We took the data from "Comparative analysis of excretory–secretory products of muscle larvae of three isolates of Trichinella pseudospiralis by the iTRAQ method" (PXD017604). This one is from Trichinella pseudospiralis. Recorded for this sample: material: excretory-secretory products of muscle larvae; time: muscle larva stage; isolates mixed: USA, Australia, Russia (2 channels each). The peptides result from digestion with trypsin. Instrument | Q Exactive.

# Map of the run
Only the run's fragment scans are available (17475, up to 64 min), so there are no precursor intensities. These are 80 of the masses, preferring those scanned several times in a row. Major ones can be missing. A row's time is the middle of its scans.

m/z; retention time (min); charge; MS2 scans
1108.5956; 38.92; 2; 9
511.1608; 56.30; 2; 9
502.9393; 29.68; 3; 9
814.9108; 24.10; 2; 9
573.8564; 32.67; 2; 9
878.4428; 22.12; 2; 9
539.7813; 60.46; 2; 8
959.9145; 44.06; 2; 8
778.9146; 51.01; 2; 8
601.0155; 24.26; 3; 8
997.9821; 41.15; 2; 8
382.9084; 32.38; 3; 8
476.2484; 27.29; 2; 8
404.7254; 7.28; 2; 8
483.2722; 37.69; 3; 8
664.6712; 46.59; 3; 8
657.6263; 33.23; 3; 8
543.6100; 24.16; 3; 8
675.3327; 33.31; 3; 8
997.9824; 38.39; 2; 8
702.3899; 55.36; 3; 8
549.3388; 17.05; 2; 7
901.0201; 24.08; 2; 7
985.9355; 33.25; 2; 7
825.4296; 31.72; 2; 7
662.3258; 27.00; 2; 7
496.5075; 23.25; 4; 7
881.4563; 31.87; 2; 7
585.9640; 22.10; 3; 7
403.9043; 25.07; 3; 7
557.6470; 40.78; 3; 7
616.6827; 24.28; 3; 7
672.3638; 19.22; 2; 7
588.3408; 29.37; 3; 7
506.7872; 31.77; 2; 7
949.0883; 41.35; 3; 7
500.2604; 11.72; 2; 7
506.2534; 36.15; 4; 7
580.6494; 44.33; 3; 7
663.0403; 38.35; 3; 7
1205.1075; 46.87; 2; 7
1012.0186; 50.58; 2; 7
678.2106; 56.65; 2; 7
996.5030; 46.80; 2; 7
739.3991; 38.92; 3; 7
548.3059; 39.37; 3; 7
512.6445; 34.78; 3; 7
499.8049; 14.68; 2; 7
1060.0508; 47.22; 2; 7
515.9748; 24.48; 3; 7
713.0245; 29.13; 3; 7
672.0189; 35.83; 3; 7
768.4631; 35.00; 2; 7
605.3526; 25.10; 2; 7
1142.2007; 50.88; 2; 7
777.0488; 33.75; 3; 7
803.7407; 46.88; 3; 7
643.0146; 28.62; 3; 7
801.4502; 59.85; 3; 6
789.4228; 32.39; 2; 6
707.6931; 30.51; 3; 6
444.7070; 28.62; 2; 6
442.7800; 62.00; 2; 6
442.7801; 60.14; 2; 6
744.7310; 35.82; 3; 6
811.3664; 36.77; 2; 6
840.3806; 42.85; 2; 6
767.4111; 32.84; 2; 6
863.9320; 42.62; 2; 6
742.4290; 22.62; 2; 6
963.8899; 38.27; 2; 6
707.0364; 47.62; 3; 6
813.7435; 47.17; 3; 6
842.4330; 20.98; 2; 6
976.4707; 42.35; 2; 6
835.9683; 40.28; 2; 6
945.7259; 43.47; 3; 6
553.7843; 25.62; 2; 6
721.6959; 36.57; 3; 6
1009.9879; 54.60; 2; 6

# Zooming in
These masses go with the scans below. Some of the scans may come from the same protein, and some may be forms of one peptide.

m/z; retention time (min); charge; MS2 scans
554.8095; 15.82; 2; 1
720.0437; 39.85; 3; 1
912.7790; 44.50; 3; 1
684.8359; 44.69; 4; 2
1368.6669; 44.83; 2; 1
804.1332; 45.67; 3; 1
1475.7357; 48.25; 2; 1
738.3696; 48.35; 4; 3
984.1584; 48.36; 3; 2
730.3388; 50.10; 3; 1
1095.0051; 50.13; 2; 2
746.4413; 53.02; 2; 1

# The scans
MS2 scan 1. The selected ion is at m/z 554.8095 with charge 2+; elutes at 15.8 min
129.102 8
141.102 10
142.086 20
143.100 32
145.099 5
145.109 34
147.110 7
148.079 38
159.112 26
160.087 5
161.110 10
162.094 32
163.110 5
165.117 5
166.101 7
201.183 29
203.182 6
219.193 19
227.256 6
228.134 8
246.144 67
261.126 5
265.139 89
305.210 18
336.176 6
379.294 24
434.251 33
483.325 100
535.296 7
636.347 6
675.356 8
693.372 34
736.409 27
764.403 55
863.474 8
What it could be: none found

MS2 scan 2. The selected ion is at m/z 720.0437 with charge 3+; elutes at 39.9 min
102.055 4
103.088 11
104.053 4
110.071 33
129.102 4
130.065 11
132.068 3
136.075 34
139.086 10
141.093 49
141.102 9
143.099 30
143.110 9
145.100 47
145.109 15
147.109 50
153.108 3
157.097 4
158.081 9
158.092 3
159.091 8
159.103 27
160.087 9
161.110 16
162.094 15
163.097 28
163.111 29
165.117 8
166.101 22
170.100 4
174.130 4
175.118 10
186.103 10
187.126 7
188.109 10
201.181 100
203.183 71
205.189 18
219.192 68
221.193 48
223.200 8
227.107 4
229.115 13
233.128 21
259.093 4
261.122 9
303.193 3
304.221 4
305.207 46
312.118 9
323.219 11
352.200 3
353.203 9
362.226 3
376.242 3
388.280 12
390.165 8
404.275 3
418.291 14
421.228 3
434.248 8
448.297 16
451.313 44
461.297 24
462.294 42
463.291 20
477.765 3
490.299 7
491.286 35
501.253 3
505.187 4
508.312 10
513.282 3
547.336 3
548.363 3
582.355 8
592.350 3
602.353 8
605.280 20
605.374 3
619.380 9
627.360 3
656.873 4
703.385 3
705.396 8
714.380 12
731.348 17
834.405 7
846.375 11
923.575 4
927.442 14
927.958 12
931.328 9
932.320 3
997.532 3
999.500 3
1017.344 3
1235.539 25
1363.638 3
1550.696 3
What it could be:
  (+304.21)-WK(+304.21)PYEDC(+45.99)MK(+304.21) (confidence 99%)
Source protein: Uncharacterized protein (T4D_14236, A0A0V1FKZ1)
Assigned peaks:
451.313 → y1
582.355 → y2
731.348 → y3
846.375 → y4
1235.539 → y7
834.405 → y8 2+
491.286 → b1
923.575 → b2
462.294 → b2 2+
592.350 → b4 2+
656.873 → b5 2+
714.380 → b6 2+
463.291 → a1
102.055 → imm(E)
104.053 → imm(M)
136.075 → imm(Y)
159.091 → imm(W)
305.207 → tag ion

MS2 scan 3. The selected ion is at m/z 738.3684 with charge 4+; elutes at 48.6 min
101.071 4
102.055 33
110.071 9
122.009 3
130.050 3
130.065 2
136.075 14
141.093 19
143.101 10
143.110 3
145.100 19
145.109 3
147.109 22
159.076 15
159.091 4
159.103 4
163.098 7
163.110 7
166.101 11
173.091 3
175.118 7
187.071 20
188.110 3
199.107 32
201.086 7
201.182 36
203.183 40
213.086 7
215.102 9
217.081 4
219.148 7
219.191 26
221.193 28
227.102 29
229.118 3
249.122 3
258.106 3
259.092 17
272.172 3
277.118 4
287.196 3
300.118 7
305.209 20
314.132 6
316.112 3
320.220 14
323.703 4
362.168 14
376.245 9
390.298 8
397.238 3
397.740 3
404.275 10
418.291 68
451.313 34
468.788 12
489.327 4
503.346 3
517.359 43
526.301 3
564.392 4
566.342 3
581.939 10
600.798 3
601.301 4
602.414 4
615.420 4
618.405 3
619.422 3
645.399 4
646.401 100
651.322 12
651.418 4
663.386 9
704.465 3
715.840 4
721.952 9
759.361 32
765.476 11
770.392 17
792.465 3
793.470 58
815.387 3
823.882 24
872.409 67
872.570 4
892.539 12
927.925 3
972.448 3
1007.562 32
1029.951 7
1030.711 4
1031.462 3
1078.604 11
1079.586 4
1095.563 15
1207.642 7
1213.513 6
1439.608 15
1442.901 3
What it could be:
  (+304.21)-LVEFVDAEPESETC(+45.99)DRESLK(+304.21) (confidence 99%)
Source protein: Nudix hydrolase 6 (T4A_12454, A0A0V1ED69)
Assigned peaks:
451.313 → y1
564.392 → y2
651.418 → y3
468.788 → y5 2+
526.301 → y6 2+
600.798 → y7 2+
651.322 → y8 2+
715.840 → y9 2+
759.361 → y10 2+
823.882 → y11 2+
872.409 → y12 2+
581.939 → y12 3+
972.448 → y14 2+
1029.951 → y15 2+
418.291 → b1
517.359 → b2
646.401 → b3
793.470 → b4
892.539 → b5
1007.562 → b6
1078.604 → b7
1207.642 → b8
927.925 → y13-H2O 2+
390.298 → a1
618.405 → a3
765.476 → a4
159.076 → int(DA-CO)
173.091 → int(AE-CO)
187.071 → int(DA)
199.107 → int(EP-CO)
201.086 → int(AE)
215.102 → int(VD)
217.081 → int(ES)
227.102 → int(EP)
229.118 → int(VE)
249.122 → int(EF-CO)
277.118 → int(EF)
314.132 → int(PES)
316.112 → int(DAE)
362.168 → int(FVD)
102.055 → imm(E)
305.209 → tag ion
601.301 → y7 2+ iso1

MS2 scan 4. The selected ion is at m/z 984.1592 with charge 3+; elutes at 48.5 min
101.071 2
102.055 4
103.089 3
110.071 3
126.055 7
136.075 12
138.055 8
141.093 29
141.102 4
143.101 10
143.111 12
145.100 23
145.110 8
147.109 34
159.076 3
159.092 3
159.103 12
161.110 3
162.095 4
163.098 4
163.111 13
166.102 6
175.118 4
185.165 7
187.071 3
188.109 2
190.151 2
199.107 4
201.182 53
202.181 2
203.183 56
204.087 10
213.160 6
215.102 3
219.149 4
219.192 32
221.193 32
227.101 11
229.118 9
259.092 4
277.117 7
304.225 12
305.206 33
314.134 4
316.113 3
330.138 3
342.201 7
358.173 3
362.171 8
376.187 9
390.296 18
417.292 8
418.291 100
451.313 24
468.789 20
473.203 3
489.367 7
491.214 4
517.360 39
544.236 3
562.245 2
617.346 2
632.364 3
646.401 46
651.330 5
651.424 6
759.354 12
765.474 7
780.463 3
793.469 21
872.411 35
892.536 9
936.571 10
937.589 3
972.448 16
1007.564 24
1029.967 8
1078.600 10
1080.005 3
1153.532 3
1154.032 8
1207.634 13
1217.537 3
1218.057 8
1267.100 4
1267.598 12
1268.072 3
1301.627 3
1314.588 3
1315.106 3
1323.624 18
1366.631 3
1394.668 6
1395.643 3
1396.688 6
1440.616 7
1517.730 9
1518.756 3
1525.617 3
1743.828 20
The same neutral mass as scan 3, at another charge and at about the same time. The peaks in common include scan 3's y1, y3, y5 2+, y8 2+, y10 2+, y12 2+, y14 2+ and y15 2+.
What it could be:
  (+304.21)-LVEFVDAEPESETC(+45.99)DRESLK(+304.21) (confidence 99%)
Source protein: Nudix hydrolase 6 (T4A_12454, A0A0V1ED69)
Assigned peaks:
451.313 → y1
651.424 → y3
780.463 → y4
936.571 → y5
468.789 → y5 2+
1301.627 → y8
651.330 → y8 2+
1517.730 → y10
759.354 → y10 2+
1743.828 → y12
872.411 → y12 2+
972.448 → y14 2+
1029.967 → y15 2+
1217.537 → y18 2+
1267.100 → y19 2+
418.291 → b1
517.360 → b2
646.401 → b3
793.469 → b4
892.536 → b5
1007.564 → b6
1078.600 → b7
1207.634 → b8
390.296 → a1
489.367 → a2
765.474 → a4
159.076 → int(DA-CO)
187.071 → int(DA)
199.107 → int(EP-CO)
215.102 → int(VD)
227.101 → int(EP)
229.118 → int(VE)
277.117 → int(EF)
314.134 → int(PES)
316.113 → int(DAE)
362.171 → int(FVD)
102.055 → imm(E)

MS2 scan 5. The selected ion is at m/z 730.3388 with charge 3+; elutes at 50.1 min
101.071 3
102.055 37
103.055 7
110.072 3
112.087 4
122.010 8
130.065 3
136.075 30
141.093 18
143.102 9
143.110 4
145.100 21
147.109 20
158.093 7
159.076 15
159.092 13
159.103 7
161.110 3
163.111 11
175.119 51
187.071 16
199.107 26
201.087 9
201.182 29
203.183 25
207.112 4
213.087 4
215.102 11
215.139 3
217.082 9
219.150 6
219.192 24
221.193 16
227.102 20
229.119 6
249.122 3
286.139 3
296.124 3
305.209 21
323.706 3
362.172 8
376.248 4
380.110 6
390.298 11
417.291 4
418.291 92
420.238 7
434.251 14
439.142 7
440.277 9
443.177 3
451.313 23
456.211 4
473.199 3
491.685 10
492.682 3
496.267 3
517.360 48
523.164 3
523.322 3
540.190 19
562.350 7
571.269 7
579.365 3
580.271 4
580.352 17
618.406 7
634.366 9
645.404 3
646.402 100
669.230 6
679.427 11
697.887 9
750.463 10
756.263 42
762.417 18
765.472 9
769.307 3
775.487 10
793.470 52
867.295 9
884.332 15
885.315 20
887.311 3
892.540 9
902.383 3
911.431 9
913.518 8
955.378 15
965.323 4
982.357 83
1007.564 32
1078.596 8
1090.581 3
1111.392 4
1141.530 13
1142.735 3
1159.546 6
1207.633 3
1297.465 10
Relative to scan 3, the neutral mass is about 761.45 Da lighter. The peaks in common include that scan's b1, b2, b3, b4, b5, b6, b7 and b8. Moved by the same mass, divided by the ion's charge: that scan's y12 2+ to 491.685 (y8 2+ here).
What it could be:
  (+304.21)-LVEFVDAEPESETC(+45.99)DR (confidence 99%)
Source protein: Nudix hydrolase 6 (T4A_12454, A0A0V1ED69)
Assigned peaks:
175.119 → y1
439.142 → y3
540.190 → y4
669.230 → y5
756.263 → y6
885.315 → y7
982.357 → y8
491.685 → y8 2+
1111.392 → y9
1297.465 → y11
418.291 → b1
517.360 → b2
646.402 → b3
793.470 → b4
892.540 → b5
1007.564 → b6
1078.596 → b7
1207.633 → b8
158.093 → y1-NH3
523.164 → y4-NH3
867.295 → y7-H2O
965.323 → y8-NH3
390.298 → a1
618.406 → a3
765.472 → a4
159.076 → int(DA-CO)
187.071 → int(DA)
199.107 → int(EP-CO)
201.087 → int(AE)
215.102 → int(VD)
217.082 → int(ES)
227.102 → int(EP)
229.119 → int(VE)
286.139 → int(VDA)
362.172 → int(FVD)
443.177 → int(EPES)
102.055 → imm(E)
112.087 → imm(R-NH3)
305.209 → tag ion

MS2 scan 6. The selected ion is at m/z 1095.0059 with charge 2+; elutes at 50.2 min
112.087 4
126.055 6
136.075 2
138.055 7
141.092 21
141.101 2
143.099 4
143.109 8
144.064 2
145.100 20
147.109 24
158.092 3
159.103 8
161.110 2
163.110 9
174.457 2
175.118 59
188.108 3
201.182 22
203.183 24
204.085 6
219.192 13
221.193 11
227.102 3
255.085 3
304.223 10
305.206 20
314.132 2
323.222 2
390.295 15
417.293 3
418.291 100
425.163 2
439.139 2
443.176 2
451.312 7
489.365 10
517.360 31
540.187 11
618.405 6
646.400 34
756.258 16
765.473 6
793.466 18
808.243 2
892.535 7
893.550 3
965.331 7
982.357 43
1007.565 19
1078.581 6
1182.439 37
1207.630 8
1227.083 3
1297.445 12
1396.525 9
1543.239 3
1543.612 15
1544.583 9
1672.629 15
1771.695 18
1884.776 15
The same neutral mass as scan 5, at another charge and at about the same time. The peaks in common include scan 5's b7, b8, y1, y3, y4, y6, y8 and y11.
What it could be:
  (+304.21)-LVEFVDAEPESETC(+45.99)DR (confidence 99%)
Source protein: Nudix hydrolase 6 (T4A_12454, A0A0V1ED69)
Assigned peaks:
175.118 → y1
439.139 → y3
540.187 → y4
756.258 → y6
982.357 → y8
1182.439 → y10
1297.445 → y11
1396.525 → y12
1543.612 → y13
1672.629 → y14
1771.695 → y15
418.291 → b1
517.360 → b2
646.400 → b3
793.466 → b4
892.535 → b5
1007.565 → b6
1078.581 → b7
1207.630 → b8
158.092 → y1-NH3
965.331 → y8-NH3
390.295 → a1
489.365 → a2
618.405 → a3
765.473 → a4
227.102 → int(EP)
314.132 → int(PES)
443.176 → int(EPES)
112.087 → imm(R-NH3)

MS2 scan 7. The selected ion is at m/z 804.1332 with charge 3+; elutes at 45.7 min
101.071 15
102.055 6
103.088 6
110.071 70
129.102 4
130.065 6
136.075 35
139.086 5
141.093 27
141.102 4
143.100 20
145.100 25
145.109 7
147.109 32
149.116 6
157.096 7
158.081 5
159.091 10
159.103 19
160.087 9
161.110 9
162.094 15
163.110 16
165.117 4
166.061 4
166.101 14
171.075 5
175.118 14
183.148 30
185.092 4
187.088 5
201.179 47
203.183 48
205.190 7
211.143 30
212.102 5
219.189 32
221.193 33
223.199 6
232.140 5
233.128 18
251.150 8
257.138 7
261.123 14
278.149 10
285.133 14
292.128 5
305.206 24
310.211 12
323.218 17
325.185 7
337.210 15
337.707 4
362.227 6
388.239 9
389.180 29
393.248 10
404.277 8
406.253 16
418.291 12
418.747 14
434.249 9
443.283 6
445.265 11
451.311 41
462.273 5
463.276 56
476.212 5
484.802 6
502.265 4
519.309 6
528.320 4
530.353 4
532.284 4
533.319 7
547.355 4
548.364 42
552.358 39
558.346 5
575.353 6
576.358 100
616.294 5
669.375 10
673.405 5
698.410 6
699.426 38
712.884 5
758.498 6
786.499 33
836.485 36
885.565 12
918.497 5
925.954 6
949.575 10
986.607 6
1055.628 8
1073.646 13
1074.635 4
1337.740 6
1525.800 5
What it could be:
  (+304.21)-TGIPIVTSPYQIHFTK(+304.21) (confidence 99%)
Source protein: Complement C3 (C3, Q2UVX4, Bos taurus), a common contaminant
Assigned peaks:
451.311 → y1
552.358 → y2
699.426 → y3
836.485 → y4
418.747 → y4 2+
949.575 → y5
1337.740 → y8
669.375 → y8 2+
712.884 → y9 2+
1525.800 → y10
406.253 → b1
463.276 → b2
576.358 → b3
673.405 → b4
786.499 → b5
885.565 → b6
986.607 → b7
1073.646 → b8
445.265 → b2-H2O
558.346 → b3-H2O
1055.628 → b8-H2O
548.364 → a3
758.498 → a5
157.096 → int(SP-CO)
183.148 → int(IP-CO)
185.092 → int(SP)
211.143 → int(IP)
233.128 → int(PY-CO)
251.150 → int(IH)
257.138 → int(HF-CO)
261.123 → int(PY)
285.133 → int(HF)
292.128 → int(YQ)
310.211 → int(PIV)
389.180 → int(PYQ)
476.212 → int(SPYQ)
101.071 → imm(Q)
110.071 → imm(H)
136.075 → imm(Y)

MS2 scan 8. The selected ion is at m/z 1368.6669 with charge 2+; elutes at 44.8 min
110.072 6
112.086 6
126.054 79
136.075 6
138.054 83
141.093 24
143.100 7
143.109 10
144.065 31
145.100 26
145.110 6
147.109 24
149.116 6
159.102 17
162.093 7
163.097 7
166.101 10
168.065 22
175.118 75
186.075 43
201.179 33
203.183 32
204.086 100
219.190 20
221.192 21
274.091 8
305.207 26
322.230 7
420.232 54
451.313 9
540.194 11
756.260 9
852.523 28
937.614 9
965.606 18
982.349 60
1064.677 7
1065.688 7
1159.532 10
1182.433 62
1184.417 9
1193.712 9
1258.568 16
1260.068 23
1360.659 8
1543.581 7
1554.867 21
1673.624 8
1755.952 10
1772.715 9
Against scan 6, this peptide measures about 547.32 Da heavier. The peaks in common include that scan's y1, y4, y6, y8, y10 and y13. Shifted by that mass: scan 6's b1 to 965.606 (b3 here), b2 to 1064.677 (b4 here), b3 to 1193.712 (b5 here), b6 to 1554.867 (b8 here).
What it could be:
  (+304.21)-DK(+304.21)LVEFVDAEPESETC(+45.99)DR (confidence 99%)
Source protein: Nudix hydrolase 6 (T4A_12454, A0A0V1ED69)
Assigned peaks:
175.118 → y1
540.194 → y4
756.260 → y6
982.349 → y8
1182.433 → y10
1543.581 → y13
420.232 → b1
852.523 → b2
965.606 → b3
1064.677 → b4
1193.712 → b5
1554.867 → b8
937.614 → a3
112.086 → imm(R-NH3)
305.207 → tag ion
1065.688 → b4 iso1

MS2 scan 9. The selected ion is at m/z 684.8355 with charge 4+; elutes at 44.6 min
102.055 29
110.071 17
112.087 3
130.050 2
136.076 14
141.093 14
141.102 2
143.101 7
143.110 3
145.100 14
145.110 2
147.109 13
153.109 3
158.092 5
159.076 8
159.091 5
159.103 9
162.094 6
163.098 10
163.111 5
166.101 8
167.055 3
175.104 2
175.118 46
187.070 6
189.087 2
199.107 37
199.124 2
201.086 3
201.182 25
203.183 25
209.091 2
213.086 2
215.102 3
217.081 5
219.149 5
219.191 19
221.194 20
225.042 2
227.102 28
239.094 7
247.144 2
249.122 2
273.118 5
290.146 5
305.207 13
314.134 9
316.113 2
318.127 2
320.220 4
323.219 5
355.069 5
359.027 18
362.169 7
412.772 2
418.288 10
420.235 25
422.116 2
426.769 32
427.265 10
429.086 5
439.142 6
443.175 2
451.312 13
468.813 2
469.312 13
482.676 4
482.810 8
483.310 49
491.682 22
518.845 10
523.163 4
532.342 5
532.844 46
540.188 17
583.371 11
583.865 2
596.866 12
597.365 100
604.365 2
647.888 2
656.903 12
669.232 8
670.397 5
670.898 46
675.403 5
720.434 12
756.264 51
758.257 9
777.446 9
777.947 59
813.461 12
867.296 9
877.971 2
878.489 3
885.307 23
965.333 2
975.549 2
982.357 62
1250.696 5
The same neutral mass as scan 8, at another charge and at about the same time. Shared peaks include that scan's b1, y1, y4, y6 and y8.
What it could be:
  (+304.21)-DK(+304.21)LVEFVDAEPESETC(+45.99)DR (confidence 99%)
Source protein: Nudix hydrolase 6 (T4A_12454, A0A0V1ED69)
Assigned peaks:
175.118 → y1
290.146 → y2
439.142 → y3
540.188 → y4
669.232 → y5
756.264 → y6
885.307 → y7
982.357 → y8
491.682 → y8 2+
420.235 → b1
426.769 → b2 2+
483.310 → b3 2+
532.844 → b4 2+
597.365 → b5 2+
670.898 → b6 2+
720.434 → b7 2+
777.947 → b8 2+
813.461 → b9 2+
877.971 → b10 2+
158.092 → y1-NH3
273.118 → y2-NH3
422.116 → y3-NH3
523.163 → y4-NH3
867.296 → y7-H2O
965.333 → y8-NH3
482.676 → y8-H2O 2+
159.076 → int(DA-CO)
187.070 → int(DA)
189.087 → int(ES-CO)
199.107 → int(EP-CO)
201.086 → int(AE)
209.091 → int(EP-H2O)
215.102 → int(VD)
217.081 → int(ES)
219.149 → int(FV-CO)
227.102 → int(EP)
247.144 → int(FV)
314.134 → int(PES)
316.113 → int(DAE)
318.127 → int(SET)
362.169 → int(FVD)
443.175 → int(EPES)
102.055 → imm(E)
112.087 → imm(R-NH3)

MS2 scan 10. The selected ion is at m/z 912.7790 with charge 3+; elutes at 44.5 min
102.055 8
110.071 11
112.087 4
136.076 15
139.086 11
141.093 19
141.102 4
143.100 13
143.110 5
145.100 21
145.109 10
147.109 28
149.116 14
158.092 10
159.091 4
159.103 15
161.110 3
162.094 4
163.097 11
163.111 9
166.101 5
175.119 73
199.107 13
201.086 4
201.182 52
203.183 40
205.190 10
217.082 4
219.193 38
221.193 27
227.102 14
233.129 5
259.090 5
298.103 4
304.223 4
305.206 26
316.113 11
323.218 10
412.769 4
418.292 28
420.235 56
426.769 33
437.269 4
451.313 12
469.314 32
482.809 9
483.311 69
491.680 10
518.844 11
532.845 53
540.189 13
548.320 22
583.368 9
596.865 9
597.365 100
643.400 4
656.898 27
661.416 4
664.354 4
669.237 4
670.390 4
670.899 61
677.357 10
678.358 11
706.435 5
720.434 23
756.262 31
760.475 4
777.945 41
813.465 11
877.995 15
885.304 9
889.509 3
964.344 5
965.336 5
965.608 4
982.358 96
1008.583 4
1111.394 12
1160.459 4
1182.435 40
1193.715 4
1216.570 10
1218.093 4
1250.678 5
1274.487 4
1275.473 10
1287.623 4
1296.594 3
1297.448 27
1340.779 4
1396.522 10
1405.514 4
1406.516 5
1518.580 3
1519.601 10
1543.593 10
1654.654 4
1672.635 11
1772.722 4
Same neutral mass as scan 9, in a different charge state and at about the same time. The peaks in common include that scan's b9 2+, y1, y4, y5, y6, y7, y8 and y8 2+.
What it could be:
  (+304.21)-DK(+304.21)LVEFVDAEPESETC(+45.99)DR (confidence 99%)
Source protein: Nudix hydrolase 6 (T4A_12454, A0A0V1ED69)
Assigned peaks:
175.119 → y1
540.189 → y4
669.237 → y5
756.262 → y6
885.304 → y7
982.358 → y8
491.680 → y8 2+
1111.394 → y9
1182.435 → y10
1297.448 → y11
1396.522 → y12
1543.593 → y13
1672.635 → y14
420.235 → b1
426.769 → b2 2+
965.608 → b3
483.311 → b3 2+
532.845 → b4 2+
1193.715 → b5
597.365 → b5 2+
1340.779 → b6
670.899 → b6 2+
720.434 → b7 2+
777.945 → b8 2+
813.465 → b9 2+
877.995 → b10 2+
158.092 → y1-NH3
964.344 → y8-H2O
965.336 → y8-NH3
199.107 → int(EP-CO)
201.086 → int(AE)
217.082 → int(ES)
227.102 → int(EP)
298.103 → int(DAE-H2O)
316.113 → int(DAE)
102.055 → imm(E)
112.087 → imm(R-NH3)

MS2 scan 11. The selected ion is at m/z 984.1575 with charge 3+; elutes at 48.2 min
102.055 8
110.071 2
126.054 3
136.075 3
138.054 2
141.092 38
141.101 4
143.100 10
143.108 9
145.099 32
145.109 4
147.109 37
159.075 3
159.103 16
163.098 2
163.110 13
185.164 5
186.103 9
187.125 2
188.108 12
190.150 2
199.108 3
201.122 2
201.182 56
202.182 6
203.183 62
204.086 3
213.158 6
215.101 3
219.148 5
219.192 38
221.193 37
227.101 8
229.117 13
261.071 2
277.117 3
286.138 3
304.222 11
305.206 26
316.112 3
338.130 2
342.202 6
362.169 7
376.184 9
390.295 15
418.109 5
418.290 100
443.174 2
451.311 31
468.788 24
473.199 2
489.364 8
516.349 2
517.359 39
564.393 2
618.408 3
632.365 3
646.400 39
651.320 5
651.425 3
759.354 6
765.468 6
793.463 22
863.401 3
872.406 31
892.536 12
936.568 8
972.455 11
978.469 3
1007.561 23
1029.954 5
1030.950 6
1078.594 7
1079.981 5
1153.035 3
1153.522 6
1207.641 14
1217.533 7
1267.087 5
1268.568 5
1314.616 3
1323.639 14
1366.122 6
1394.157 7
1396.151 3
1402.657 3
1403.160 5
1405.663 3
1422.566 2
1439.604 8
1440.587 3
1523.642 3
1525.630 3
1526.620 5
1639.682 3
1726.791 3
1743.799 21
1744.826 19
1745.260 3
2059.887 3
Same precursor as scan 4 and at about the same time. Recurring here: that scan's y8 2+, y10 2+, y12, y12 2+, y14 2+, y15 2+, y18 2+ and y19 2+.
What it could be:
  (+304.21)-LVEFVDAEPESETC(+45.99)DRESLK(+304.21) (confidence 99%)
Source protein: Nudix hydrolase 6 (T4A_12454, A0A0V1ED69)
Assigned peaks:
451.311 → y1
564.393 → y2
651.425 → y3
936.568 → y5
468.788 → y5 2+
651.320 → y8 2+
759.354 → y10 2+
1743.799 → y12
872.406 → y12 2+
972.455 → y14 2+
1029.954 → y15 2+
1153.035 → y17 2+
1217.533 → y18 2+
1267.087 → y19 2+
418.290 → b1
517.359 → b2
646.400 → b3
793.463 → b4
892.536 → b5
1007.561 → b6
1078.594 → b7
1207.641 → b8
1726.791 → y12-NH3
863.401 → y12-H2O 2+
390.295 → a1
489.364 → a2
618.408 → a3
765.468 → a4
978.469 → p-NH3 3+
199.108 → int(EP-CO)
201.122 → int(SL)
215.101 → int(VD)
227.101 → int(EP)
229.117 → int(VE)
277.117 → int(EF)
286.138 → int(VDA)
316.112 → int(DAE)
362.169 → int(FVD)
376.184 → int(VEF)
443.174 → int(EPES)
102.055 → imm(E)

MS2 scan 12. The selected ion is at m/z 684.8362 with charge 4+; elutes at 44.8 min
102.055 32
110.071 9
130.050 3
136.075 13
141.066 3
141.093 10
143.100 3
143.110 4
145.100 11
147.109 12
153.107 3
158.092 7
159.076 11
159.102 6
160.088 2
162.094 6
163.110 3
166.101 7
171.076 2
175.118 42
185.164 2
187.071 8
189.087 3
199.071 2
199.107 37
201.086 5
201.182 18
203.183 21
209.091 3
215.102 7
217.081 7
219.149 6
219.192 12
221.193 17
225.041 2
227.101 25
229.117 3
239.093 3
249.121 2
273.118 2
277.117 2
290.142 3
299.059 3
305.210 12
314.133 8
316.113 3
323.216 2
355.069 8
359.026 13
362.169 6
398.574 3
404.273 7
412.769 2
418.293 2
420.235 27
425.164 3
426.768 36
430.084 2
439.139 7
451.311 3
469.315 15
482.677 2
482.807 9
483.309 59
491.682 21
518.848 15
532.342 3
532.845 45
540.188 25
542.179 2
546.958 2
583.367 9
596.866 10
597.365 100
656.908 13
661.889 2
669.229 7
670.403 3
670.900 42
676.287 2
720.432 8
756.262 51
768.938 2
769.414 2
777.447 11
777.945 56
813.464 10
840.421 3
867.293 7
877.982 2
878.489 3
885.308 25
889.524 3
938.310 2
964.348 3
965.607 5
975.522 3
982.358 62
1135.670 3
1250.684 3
The same neutral mass as scan 10, in a different charge state and at about the same time. Shared peaks include that scan's b10 2+, y1, y4, y5, y6, y7, y8 and y8 2+.
What it could be:
  (+304.21)-DK(+304.21)LVEFVDAEPESETC(+45.99)DR (confidence 99%)
Source protein: Nudix hydrolase 6 (T4A_12454, A0A0V1ED69)
Assigned peaks:
175.118 → y1
290.142 → y2
439.139 → y3
540.188 → y4
669.229 → y5
756.262 → y6
885.308 → y7
982.358 → y8
491.682 → y8 2+
420.235 → b1
426.768 → b2 2+
965.607 → b3
483.309 → b3 2+
532.845 → b4 2+
597.365 → b5 2+
670.900 → b6 2+
720.432 → b7 2+
777.945 → b8 2+
813.464 → b9 2+
877.982 → b10 2+
158.092 → y1-NH3
273.118 → y2-NH3
867.293 → y7-H2O
964.348 → y8-H2O
482.677 → y8-H2O 2+
661.889 → b6-H2O 2+
768.938 → b8-H2O 2+
159.076 → int(DA-CO)
187.071 → int(DA)
189.087 → int(ES-CO)
199.071 → int(ES-H2O)
199.107 → int(EP-CO)
201.086 → int(AE)
209.091 → int(EP-H2O)
215.102 → int(VD)
217.081 → int(ES)
227.101 → int(EP)
229.117 → int(VE)
249.121 → int(EF-CO)
277.117 → int(EF)
314.133 → int(PES)
316.113 → int(DAE)
362.169 → int(FVD)
102.055 → imm(E)
305.210 → tag ion
878.489 → b10 2+ iso1

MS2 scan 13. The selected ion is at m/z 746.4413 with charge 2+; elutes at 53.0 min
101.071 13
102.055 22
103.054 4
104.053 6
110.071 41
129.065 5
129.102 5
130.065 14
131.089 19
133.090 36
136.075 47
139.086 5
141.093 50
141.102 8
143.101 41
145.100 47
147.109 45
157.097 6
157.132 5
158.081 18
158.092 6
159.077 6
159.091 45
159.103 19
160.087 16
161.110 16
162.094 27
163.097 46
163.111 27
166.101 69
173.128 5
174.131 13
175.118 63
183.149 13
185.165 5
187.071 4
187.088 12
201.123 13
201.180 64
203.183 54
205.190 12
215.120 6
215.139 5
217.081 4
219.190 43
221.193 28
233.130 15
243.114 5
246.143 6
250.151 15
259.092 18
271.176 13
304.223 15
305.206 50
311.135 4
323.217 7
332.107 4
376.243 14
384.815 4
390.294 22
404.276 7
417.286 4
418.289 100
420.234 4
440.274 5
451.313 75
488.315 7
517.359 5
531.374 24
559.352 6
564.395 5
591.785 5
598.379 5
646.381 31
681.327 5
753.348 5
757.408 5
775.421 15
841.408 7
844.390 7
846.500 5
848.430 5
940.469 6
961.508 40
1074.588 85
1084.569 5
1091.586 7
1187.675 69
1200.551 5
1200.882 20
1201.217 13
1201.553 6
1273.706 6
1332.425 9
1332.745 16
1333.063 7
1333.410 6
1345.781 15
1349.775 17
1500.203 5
What it could be:
  (+304.21)-ILWESASLLR (confidence 99%)
Source protein: Complement C3 (C3, Q2UVX4, Bos taurus), a common contaminant
Assigned peaks:
175.118 → y1
488.315 → y4
559.352 → y5
646.381 → y6
775.421 → y7
961.508 → y8
1074.588 → y9
418.289 → b1
531.374 → b2
846.500 → b4
1091.586 → b7
158.092 → y1-NH3
271.176 → y2-NH3
757.408 → y7-H2O
390.294 → a1
102.055 → imm(E)
159.091 → imm(W)

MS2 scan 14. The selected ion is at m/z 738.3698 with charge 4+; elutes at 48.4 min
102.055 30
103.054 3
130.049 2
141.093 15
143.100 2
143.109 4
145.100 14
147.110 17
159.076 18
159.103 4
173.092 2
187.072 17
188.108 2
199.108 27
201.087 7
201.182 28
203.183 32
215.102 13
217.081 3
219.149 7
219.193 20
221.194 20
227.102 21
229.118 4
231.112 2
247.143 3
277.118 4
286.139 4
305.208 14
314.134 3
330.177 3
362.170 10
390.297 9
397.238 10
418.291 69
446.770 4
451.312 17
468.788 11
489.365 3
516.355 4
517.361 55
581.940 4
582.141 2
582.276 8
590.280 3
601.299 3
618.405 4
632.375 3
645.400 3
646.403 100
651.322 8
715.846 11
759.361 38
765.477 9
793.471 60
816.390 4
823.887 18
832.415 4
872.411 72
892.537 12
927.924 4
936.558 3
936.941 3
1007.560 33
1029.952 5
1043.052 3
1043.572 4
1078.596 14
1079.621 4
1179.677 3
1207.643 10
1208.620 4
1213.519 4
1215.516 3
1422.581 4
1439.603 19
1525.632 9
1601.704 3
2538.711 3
The same neutral mass as scan 11, at another charge and at about the same time. Shared peaks include that scan's b8, y1, y5, y5 2+, y8 2+, y10 2+, y12 2+ and y15 2+.
What it could be:
  (+304.21)-LVEFVDAEPESETC(+45.99)DRESLK(+304.21) (confidence 99%)
Source protein: Nudix hydrolase 6 (T4A_12454, A0A0V1ED69)
Assigned peaks:
451.312 → y1
936.558 → y5
468.788 → y5 2+
651.322 → y8 2+
715.846 → y9 2+
759.361 → y10 2+
823.887 → y11 2+
872.411 → y12 2+
581.940 → y12 3+
936.941 → y13 2+
1029.952 → y15 2+
418.291 → b1
517.361 → b2
646.403 → b3
793.471 → b4
892.537 → b5
1007.560 → b6
1078.596 → b7
1207.643 → b8
927.924 → y13-H2O 2+
390.297 → a1
489.365 → a2
618.405 → a3
765.477 → a4
159.076 → int(DA-CO)
173.092 → int(AE-CO)
187.072 → int(DA)
199.108 → int(EP-CO)
201.087 → int(AE)
215.102 → int(VD)
217.081 → int(ES)
219.149 → int(FV-CO)
227.102 → int(EP)
229.118 → int(VE)
247.143 → int(FV)
277.118 → int(EF)
286.139 → int(VDA)
314.134 → int(PES)
362.170 → int(FVD)
102.055 → imm(E)
305.208 → tag ion

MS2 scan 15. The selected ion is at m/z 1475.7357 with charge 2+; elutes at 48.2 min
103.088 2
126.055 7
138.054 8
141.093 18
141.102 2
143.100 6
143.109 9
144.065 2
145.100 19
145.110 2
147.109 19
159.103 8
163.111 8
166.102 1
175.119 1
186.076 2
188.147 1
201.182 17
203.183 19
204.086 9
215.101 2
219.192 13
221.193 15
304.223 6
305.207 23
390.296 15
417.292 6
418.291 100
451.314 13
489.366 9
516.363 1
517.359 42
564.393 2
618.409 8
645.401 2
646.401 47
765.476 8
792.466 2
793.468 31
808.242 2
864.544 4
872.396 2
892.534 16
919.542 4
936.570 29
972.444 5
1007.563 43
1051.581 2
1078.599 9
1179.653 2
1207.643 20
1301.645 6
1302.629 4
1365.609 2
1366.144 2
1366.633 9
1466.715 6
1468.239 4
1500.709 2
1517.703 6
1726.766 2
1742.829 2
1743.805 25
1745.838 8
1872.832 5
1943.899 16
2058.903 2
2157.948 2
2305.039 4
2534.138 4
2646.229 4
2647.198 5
Same neutral mass as scan 4, in a different charge state and at about the same time. The peaks in common include scan 4's b8, y1, y5, y8, y10, y12, y12 2+ and y14 2+.
What it could be:
  (+304.21)-LVEFVDAEPESETC(+45.99)DRESLK(+304.21) (confidence 99%)
Source protein: Nudix hydrolase 6 (T4A_12454, A0A0V1ED69)
Assigned peaks:
451.314 → y1
564.393 → y2
936.570 → y5
1301.645 → y8
1517.703 → y10
1743.805 → y12
872.396 → y12 2+
1872.832 → y13
972.444 → y14 2+
2058.903 → y15
2305.039 → y17
418.291 → b1
517.359 → b2
646.401 → b3
793.468 → b4
892.534 → b5
1007.563 → b6
1078.599 → b7
1207.643 → b8
919.542 → y5-NH3
1726.766 → y12-NH3
390.296 → a1
489.366 → a2
618.409 → a3
765.476 → a4
864.544 → a5
1466.715 → p-H2O 2+
215.101 → int(VD)
305.207 → tag ion

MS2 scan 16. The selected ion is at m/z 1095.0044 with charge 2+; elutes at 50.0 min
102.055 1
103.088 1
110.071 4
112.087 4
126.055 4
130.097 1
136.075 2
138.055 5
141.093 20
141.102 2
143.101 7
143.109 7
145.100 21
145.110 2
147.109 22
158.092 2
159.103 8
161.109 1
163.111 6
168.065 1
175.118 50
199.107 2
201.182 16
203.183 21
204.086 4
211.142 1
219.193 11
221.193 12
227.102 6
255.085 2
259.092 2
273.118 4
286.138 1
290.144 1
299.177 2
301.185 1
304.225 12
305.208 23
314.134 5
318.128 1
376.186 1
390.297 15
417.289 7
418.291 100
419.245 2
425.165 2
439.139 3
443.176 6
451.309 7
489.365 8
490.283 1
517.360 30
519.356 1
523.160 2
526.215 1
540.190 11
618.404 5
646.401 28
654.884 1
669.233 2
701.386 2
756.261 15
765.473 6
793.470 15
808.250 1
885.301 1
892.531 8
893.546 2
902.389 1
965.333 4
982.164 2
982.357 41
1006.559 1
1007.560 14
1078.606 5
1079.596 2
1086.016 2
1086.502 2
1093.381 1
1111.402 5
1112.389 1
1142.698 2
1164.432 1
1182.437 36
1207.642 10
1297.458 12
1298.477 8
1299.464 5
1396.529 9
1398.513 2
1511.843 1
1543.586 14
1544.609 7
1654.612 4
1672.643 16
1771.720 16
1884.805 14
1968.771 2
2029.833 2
Same neutral mass as scan 5, at another charge and at about the same time. Shared peaks include scan 5's y3, y4, y5, y6, y7, y8, y9 and y11.
What it could be:
  (+304.21)-LVEFVDAEPESETC(+45.99)DR (confidence 99%)
Source protein: Nudix hydrolase 6 (T4A_12454, A0A0V1ED69)
Assigned peaks:
175.118 → y1
290.144 → y2
439.139 → y3
540.190 → y4
669.233 → y5
756.261 → y6
885.301 → y7
982.357 → y8
1111.402 → y9
1182.437 → y10
1297.458 → y11
1396.529 → y12
1543.586 → y13
1672.643 → y14
1771.720 → y15
418.291 → b1
517.360 → b2
646.401 → b3
793.470 → b4
892.531 → b5
1007.560 → b6
1078.606 → b7
1207.642 → b8
158.092 → y1-NH3
273.118 → y2-NH3
523.160 → y4-NH3
965.333 → y8-NH3
1093.381 → y9-H2O
1164.432 → y10-H2O
1654.612 → y14-H2O
390.297 → a1
489.365 → a2
618.404 → a3
765.473 → a4
1086.016 → p-H2O 2+
1086.502 → p-NH3 2+
199.107 → int(EP-CO)
227.102 → int(EP)
286.138 → int(VDA)
314.134 → int(PES)
318.128 → int(SET)
376.186 → int(VEF)
443.176 → int(EPES)
102.055 → imm(E)
112.087 → imm(R-NH3)
305.208 → tag ion

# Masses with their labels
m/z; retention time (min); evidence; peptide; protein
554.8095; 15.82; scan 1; not assigned; -
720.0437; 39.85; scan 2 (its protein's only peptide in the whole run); (+304.21)-WK(+304.21)PYEDC(+45.99)MK(+304.21); Uncharacterized protein (A0A0V1FKZ1) (rests on one peptide)
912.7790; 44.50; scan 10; (+304.21)-DK(+304.21)LVEFVDAEPESETC(+45.99)DR; Nudix hydrolase 6 (A0A0V1ED69)
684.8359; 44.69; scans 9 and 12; (+304.21)-DK(+304.21)LVEFVDAEPESETC(+45.99)DR; Nudix hydrolase 6 (A0A0V1ED69)
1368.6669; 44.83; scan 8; (+304.21)-DK(+304.21)LVEFVDAEPESETC(+45.99)DR; Nudix hydrolase 6 (A0A0V1ED69)
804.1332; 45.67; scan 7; (+304.21)-TGIPIVTSPYQIHFTK(+304.21); C3 of Bos taurus, a contaminant
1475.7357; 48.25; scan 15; (+304.21)-LVEFVDAEPESETC(+45.99)DRESLK(+304.21); Nudix hydrolase 6 (A0A0V1ED69)
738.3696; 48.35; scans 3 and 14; (+304.21)-LVEFVDAEPESETC(+45.99)DRESLK(+304.21); Nudix hydrolase 6 (A0A0V1ED69)
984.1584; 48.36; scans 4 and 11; (+304.21)-LVEFVDAEPESETC(+45.99)DRESLK(+304.21); Nudix hydrolase 6 (A0A0V1ED69)
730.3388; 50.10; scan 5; (+304.21)-LVEFVDAEPESETC(+45.99)DR; Nudix hydrolase 6 (A0A0V1ED69)
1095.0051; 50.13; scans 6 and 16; (+304.21)-LVEFVDAEPESETC(+45.99)DR; Nudix hydrolase 6 (A0A0V1ED69)
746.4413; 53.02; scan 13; (+304.21)-ILWESASLLR; C3 of Bos taurus, a contaminant

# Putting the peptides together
- Scans 3, 4, 5, 6, 8, 9, 10, 11, 12, 14, 15 and 16: 3 peptides of Nudix hydrolase 6 (T4A_12454, A0A0V1ED69). These scans cover residues 58-79 of its 497 residues.
- Scans 7 and 13: 2 peptides of Complement C3 (C3, Q2UVX4, Bos taurus), a common contaminant. These scans cover residues 343-358 and 1310-1319 of its 1661 residues.